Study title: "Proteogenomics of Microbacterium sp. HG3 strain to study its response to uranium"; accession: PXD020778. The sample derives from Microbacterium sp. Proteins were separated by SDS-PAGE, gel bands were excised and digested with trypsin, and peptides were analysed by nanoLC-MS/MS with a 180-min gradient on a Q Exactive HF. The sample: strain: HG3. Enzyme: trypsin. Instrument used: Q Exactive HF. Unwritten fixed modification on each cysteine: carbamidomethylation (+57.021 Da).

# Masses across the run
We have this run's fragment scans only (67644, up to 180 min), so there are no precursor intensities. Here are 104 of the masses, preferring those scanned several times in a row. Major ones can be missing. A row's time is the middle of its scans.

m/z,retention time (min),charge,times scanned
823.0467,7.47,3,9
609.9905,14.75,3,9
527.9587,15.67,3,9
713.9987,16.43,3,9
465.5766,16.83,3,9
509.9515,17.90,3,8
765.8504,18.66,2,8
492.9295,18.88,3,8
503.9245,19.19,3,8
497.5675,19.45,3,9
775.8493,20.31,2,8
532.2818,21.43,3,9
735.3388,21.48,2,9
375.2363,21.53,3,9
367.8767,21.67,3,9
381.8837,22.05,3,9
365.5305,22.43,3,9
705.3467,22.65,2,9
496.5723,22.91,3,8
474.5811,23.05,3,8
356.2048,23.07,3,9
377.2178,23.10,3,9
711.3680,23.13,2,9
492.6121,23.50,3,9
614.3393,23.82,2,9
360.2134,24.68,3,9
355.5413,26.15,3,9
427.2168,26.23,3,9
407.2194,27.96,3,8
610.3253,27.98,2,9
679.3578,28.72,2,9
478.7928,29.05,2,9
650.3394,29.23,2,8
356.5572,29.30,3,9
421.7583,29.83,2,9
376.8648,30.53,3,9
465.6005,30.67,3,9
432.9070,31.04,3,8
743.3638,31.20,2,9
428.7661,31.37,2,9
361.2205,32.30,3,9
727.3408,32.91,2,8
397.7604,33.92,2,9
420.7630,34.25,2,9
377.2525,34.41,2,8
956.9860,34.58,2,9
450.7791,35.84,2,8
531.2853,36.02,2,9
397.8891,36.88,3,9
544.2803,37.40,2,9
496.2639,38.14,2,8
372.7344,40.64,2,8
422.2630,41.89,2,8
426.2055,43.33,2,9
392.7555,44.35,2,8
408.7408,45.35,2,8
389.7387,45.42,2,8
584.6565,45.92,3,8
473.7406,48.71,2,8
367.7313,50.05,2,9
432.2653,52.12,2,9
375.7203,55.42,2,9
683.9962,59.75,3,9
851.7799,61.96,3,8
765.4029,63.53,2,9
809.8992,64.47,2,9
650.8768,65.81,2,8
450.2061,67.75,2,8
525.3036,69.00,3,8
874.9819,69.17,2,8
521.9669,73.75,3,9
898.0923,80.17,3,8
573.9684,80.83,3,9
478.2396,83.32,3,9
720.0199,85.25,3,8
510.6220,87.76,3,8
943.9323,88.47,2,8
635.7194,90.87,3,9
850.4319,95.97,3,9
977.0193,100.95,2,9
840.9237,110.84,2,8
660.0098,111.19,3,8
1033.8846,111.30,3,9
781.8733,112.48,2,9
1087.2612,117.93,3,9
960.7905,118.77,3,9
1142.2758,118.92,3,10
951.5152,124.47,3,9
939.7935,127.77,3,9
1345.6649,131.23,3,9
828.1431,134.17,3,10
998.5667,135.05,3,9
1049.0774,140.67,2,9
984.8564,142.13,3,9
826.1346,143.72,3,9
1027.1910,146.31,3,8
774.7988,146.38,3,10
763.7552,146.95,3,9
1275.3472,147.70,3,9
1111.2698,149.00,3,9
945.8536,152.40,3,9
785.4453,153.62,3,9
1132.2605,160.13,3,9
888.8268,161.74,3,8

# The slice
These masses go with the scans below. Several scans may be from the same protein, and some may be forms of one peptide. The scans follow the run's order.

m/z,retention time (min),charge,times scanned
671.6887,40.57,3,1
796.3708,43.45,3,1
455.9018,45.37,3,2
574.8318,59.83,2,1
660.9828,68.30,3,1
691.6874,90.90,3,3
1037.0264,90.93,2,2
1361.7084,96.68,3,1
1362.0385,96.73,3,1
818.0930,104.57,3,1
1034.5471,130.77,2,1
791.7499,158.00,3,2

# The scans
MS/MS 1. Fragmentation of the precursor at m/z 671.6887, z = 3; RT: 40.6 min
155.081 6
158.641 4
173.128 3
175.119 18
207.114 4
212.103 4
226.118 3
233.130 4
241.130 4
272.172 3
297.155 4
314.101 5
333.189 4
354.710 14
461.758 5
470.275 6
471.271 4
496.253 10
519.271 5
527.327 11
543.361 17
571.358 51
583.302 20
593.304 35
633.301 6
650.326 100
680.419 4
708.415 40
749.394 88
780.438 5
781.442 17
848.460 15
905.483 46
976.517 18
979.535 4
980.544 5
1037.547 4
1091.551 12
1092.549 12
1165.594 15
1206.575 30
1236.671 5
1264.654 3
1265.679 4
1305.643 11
Leading candidate: TRVTLHVDDAGVVGPYASR (0.99)
Annotated peaks: 175.119 is y(1); 333.189 is y(3); 496.253 is y(4); 593.304 is y(5); 297.155 is y(5)²⁺; 650.326 is y(6); 749.394 is y(7); 848.460 is y(8); 905.483 is y(9); 976.517 is y(10); 1091.551 is y(11); 1206.575 is y(12); 1305.643 is y(13); 571.358 is b(5); 708.415 is b(6); 354.710 is b(6)²⁺; 461.758 is b(8)²⁺; 1037.547 is b(9); 519.271 is b(9)²⁺; 1165.594 is b(11); 583.302 is b(11)²⁺; 1264.654 is b(12); 633.301 is y(6)-NH3; 241.130 is b(2)-NH3; 543.361 is a(5); 680.419 is a(6); 1236.671 is a(12); 155.081 is internal GP; 1092.549 is y(11) iso1

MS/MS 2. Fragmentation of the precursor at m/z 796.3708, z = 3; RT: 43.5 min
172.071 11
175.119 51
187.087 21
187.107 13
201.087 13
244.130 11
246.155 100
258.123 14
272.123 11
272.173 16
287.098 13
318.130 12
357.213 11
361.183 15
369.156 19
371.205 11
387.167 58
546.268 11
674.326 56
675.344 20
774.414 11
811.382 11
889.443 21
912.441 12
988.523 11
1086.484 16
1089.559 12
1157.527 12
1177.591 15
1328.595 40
Leading candidate: EAWLAASETVGNASSTHGAGQDAR at M+1 (0.98)
Annotated peaks: 175.119 is y(1); 246.155 is y(2); 361.183 is y(3); 546.268 is y(5); 674.326 is y(7); 811.382 is y(8); 912.441 is y(9); 1086.484 is y(11); 1157.527 is y(12); 1328.595 is y(14); 201.087 is b(2); 387.167 is b(3); 369.156 is b(3)-H2O; 172.071 is internal GN; 258.123 is internal AW; 318.130 is internal SET; 371.205 is internal AWL

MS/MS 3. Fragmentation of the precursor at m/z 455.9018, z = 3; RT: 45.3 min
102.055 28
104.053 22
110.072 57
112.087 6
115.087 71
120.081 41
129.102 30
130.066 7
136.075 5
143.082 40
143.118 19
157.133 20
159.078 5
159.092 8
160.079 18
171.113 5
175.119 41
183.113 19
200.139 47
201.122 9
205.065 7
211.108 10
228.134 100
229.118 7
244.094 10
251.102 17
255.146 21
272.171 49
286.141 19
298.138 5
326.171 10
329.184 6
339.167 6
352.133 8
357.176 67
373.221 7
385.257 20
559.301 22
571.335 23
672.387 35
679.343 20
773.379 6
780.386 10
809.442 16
Leading candidate: AALDGEHTWLPR (0.50); AALDGEHTWIPR (0.50)
Leucine and isoleucine cannot be told apart here.
Annotated peaks (first sequence): 175.119 is y(1); 272.171 is y(2); 385.257 is y(3); 571.335 is y(4); 672.387 is y(5); 809.442 is y(6); 143.082 is b(2); 255.146 is y(2)-NH3; 115.087 is a(2); 286.141 is internal LDG; 357.176 is internal ALDG; 102.055 is imm E; 110.072 is imm H; 112.087 is imm R-NH3; 159.092 is imm W

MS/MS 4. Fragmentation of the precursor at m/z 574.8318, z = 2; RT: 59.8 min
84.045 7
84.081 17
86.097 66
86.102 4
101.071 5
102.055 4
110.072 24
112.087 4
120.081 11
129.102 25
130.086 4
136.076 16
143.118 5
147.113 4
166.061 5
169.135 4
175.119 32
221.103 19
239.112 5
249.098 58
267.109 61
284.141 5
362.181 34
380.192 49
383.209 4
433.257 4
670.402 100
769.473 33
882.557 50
Leading candidate: EHLVPWVLR (0.99)
Annotated peaks: 175.119 is y(1); 670.402 is y(5); 769.473 is y(6); 882.557 is y(7); 267.109 is b(2); 380.192 is b(3); 249.098 is b(2)-H2O; 362.181 is b(3)-H2O; 102.055 is a(1); 239.112 is a(2); 284.141 is internal PW; 383.209 is internal VPW; 84.045 is imm E-H2O; 86.097 is imm L/I; 110.072 is imm H; 112.087 is imm R-NH3

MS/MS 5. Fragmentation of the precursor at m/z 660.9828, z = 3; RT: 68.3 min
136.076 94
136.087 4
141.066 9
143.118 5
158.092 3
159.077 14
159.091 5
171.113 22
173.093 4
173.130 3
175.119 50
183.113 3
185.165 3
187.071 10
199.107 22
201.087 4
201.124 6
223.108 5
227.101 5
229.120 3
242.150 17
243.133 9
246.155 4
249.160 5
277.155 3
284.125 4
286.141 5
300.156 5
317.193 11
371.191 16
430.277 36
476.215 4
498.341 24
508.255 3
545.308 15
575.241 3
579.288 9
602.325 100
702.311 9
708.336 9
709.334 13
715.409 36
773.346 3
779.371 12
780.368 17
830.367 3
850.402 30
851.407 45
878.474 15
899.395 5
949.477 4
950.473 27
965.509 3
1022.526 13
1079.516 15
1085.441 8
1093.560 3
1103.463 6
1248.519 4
Leading candidate: GEPTPEGGYAGSYIGDLAAR (0.99)
Annotated peaks: 175.119 is y(1); 246.155 is y(2); 317.193 is y(3); 430.277 is y(4); 545.308 is y(5); 602.325 is y(6); 715.409 is y(7); 878.474 is y(8); 965.509 is y(9); 1022.526 is y(10); 1093.560 is y(11); 187.071 is b(2); 284.125 is b(3); 1103.463 is b(12); 158.092 is y(1)-NH3; 1248.519 is b(13)-H2O; 159.077 is a(2); 143.118 is internal IG-CO; 171.113 is internal IG; 199.107 is internal PT; 201.124 is internal DL-CO; 227.101 is internal EP; 229.120 is internal DL; 249.160 is internal YI-CO; 277.155 is internal YI; 286.141 is internal IGD; 300.156 is internal DLA; 575.241 is internal PEGGYA; 136.076 is imm Y
Likely co-fragmented peptide: AGLEVAAEAFADR [z=2] - 242.150 is b(3); 371.191 is b(4); 579.288 is y(5); 708.336 is y(6); 779.371 is y(7); 850.402 is y(8); 949.477 is y(9)

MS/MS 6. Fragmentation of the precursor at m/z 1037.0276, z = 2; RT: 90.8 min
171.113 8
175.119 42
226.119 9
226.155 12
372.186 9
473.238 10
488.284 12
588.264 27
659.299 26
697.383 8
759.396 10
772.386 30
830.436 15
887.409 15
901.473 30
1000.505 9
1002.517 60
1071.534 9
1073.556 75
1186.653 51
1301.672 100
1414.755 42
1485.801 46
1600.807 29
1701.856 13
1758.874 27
Leading candidate: ADKGTDAIDLATAAAAEAIER (0.99)
Annotated peaks: 175.119 is y(1); 488.284 is y(4); 759.396 is y(7); 830.436 is y(8); 901.473 is y(9); 1002.517 is y(10); 1073.556 is y(11); 1186.653 is y(12); 1301.672 is y(13); 1414.755 is y(14); 1485.801 is y(15); 1600.807 is y(16); 1701.856 is y(17); 1758.874 is y(18); 372.186 is b(4); 473.238 is b(5); 588.264 is b(6); 659.299 is b(7); 772.386 is b(8); 887.409 is b(9); 1000.505 is b(10); 1071.534 is b(11)

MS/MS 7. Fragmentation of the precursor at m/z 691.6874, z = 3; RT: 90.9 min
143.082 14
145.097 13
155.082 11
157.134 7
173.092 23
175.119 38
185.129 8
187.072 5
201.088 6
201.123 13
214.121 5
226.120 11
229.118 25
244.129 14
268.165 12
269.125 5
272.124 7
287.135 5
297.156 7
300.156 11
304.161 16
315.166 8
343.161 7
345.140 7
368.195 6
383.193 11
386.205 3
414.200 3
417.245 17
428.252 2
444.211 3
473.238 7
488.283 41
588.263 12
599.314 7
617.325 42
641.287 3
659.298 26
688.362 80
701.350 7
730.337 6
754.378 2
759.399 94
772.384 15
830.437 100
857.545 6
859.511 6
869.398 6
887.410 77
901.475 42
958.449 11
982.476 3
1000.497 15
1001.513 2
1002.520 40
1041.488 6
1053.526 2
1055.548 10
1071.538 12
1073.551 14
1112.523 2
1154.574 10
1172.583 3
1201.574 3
The same neutral mass as scan 6, at another charge and at about the same time. The peaks in common include that scan's b(11), y(1), y(4), y(7), y(8), y(9), y(10) and y(11).
Leading candidate: ADKGTDAIDLATAAAAEAIER (0.99)
Annotated peaks: 175.119 is y(1); 304.161 is y(2); 417.245 is y(3); 488.283 is y(4); 617.325 is y(5); 688.362 is y(6); 759.399 is y(7); 830.437 is y(8); 901.475 is y(9); 1002.520 is y(10); 1073.551 is y(11); 1001.513 is y(20)²⁺; 187.072 is b(2); 315.166 is b(3); 473.238 is b(5); 588.263 is b(6); 659.298 is b(7); 772.384 is b(8); 887.410 is b(9); 444.211 is b(9)²⁺; 1000.497 is b(10); 1071.538 is b(11); 1172.583 is b(12); 287.135 is y(2)-NH3; 599.314 is y(5)-H2O; 1055.548 is y(11)-H2O; 297.156 is b(3)-H2O; 641.287 is b(7)-H2O; 754.378 is b(8)-H2O; 869.398 is b(9)-H2O; 982.476 is b(10)-H2O; 1053.526 is b(11)-H2O; 1154.574 is b(12)-H2O; 143.082 is internal AA; 145.097 is internal AT-CO; 155.082 is internal AT-H2O; 157.134 is internal AI-CO; 173.092 is internal AT; 185.129 is internal AI; 201.088 is internal AE; 201.123 is internal ID-CO; 214.121 is internal AAA; 229.118 is internal ID; 244.129 is internal DK; 272.124 is internal AAE; 300.156 is internal DAI; 343.161 is internal AAAE; 345.140 is internal GTDA

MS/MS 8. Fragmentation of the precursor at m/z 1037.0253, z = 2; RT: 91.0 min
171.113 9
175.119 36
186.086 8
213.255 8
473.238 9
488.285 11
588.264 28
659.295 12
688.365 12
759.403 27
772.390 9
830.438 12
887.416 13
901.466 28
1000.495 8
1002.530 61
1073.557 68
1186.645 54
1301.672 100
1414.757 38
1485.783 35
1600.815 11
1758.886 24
Same neutral mass as scan 7, in a different charge state and at about the same time. The peaks in common include scan 7's y(1), y(4), y(6), y(7), y(8), y(9), y(10) and y(11).
Leading candidate: ADKGTDAIDLATAAAAEAIER (0.99)
Annotated peaks: 175.119 is y(1); 488.285 is y(4); 688.365 is y(6); 759.403 is y(7); 830.438 is y(8); 901.466 is y(9); 1002.530 is y(10); 1073.557 is y(11); 1186.645 is y(12); 1301.672 is y(13); 1414.757 is y(14); 1485.783 is y(15); 1600.815 is y(16); 1758.886 is y(18); 473.238 is b(5); 588.264 is b(6); 659.295 is b(7); 772.390 is b(8); 887.416 is b(9); 1000.495 is b(10)

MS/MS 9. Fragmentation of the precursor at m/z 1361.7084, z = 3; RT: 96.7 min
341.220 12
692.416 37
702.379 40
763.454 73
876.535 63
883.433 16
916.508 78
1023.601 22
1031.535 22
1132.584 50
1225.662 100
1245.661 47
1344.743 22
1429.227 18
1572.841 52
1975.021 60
Leading candidate: VIVAATHAIFSDPASDRLQDSSIDEVVITDTIPLTESR at M+1 (0.90)
Annotated peaks: 702.379 is y(6); 916.508 is y(8); 1031.535 is y(9); 1132.584 is y(10); 1245.661 is y(11); 1344.743 is y(12); 1572.841 is y(14); 1975.021 is y(18); 1429.227 is y(26)²⁺; 692.416 is b(7); 763.454 is b(8); 876.535 is b(9); 1023.601 is b(10); 1225.662 is b(12)

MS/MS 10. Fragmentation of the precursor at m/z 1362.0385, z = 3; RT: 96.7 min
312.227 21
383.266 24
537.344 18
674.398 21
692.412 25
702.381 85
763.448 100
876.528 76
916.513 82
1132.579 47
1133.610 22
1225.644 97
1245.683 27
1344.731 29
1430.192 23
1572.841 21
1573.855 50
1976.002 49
Leading candidate: VIVAATHAIFSDPASDRLQDSSIDEVVITDTIPLTESR at M+2 (0.85)
Annotated peaks: 702.381 is y(6); 916.513 is y(8); 1132.579 is y(10); 1245.683 is y(11); 1344.731 is y(12); 1572.841 is y(14); 312.227 is b(3); 383.266 is b(4); 692.412 is b(7); 763.448 is b(8); 876.528 is b(9); 1225.644 is b(12); 537.344 is b(6)-H2O; 674.398 is b(7)-H2O; 1976.002 is b(19)-NH3; 1573.855 is y(14) iso1

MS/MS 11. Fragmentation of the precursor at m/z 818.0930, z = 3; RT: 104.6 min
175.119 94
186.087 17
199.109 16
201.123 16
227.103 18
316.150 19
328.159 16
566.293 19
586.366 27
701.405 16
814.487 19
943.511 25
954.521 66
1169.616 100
Leading candidate: SDIANALAQQGLTPEEIDQVLAR (0.90)
Annotated peaks: 175.119 is y(1); 586.366 is y(5); 943.511 is y(8); 1169.616 is y(10); 316.150 is b(3); 186.087 is internal AN; 199.109 is internal TP; 227.103 is internal PE; 328.159 is internal AQQ

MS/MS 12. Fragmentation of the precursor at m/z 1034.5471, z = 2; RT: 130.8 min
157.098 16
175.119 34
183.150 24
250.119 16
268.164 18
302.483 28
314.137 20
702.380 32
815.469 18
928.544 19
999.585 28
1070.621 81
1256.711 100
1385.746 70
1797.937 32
Leading candidate: GVNPTDVEWAALLAEVVER (0.90)
Annotated peaks: 175.119 is y(1); 702.380 is y(6); 815.469 is y(7); 928.544 is y(8); 999.585 is y(9); 1070.621 is y(10); 1256.711 is y(11); 1385.746 is y(12); 1797.937 is y(16); 157.098 is b(2); 314.137 is internal PTD

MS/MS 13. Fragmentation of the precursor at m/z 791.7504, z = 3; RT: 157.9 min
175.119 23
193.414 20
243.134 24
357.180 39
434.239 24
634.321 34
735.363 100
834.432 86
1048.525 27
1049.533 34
Leading candidate: LENLIATIDGWVDVVTAEATSR (0.90)
Annotated peaks: 175.119 is y(1); 434.239 is y(4); 634.321 is y(6); 735.363 is y(7); 834.432 is y(8); 1048.525 is y(10); 243.134 is b(2); 357.180 is b(3); 1049.533 is y(10) iso1

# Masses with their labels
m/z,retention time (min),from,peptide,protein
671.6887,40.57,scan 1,TRVTLHVDDAGVVGPYASR,-
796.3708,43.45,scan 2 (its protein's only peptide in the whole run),EAWLAASETVGNASSTHGAGQDAR at M+1,Cysteine desulfurase family protein (A0AAJ5SFU2) (rests on one peptide)
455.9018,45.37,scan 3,AALDGEHTWLPR (I or L uncertain),-
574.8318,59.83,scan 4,EHLVPWVLR,SGNH/GDSL hydrolase family protein (A0AAD3ZZT0)
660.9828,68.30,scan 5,GEPTPEGGYAGSYIGDLAAR,-
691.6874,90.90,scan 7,ADKGTDAIDLATAAAAEAIER,-
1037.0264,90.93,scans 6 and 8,ADKGTDAIDLATAAAAEAIER,-
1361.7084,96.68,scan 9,VIVAATHAIFSDPASDRLQDSSIDEVVITDTIPLTESR at M+1,-
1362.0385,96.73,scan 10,VIVAATHAIFSDPASDRLQDSSIDEVVITDTIPLTESR at M+2,-
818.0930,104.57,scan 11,SDIANALAQQGLTPEEIDQVLAR,-
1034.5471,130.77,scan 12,GVNPTDVEWAALLAEVVER,-
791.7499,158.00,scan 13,LENLIATIDGWVDVVTAEATSR,-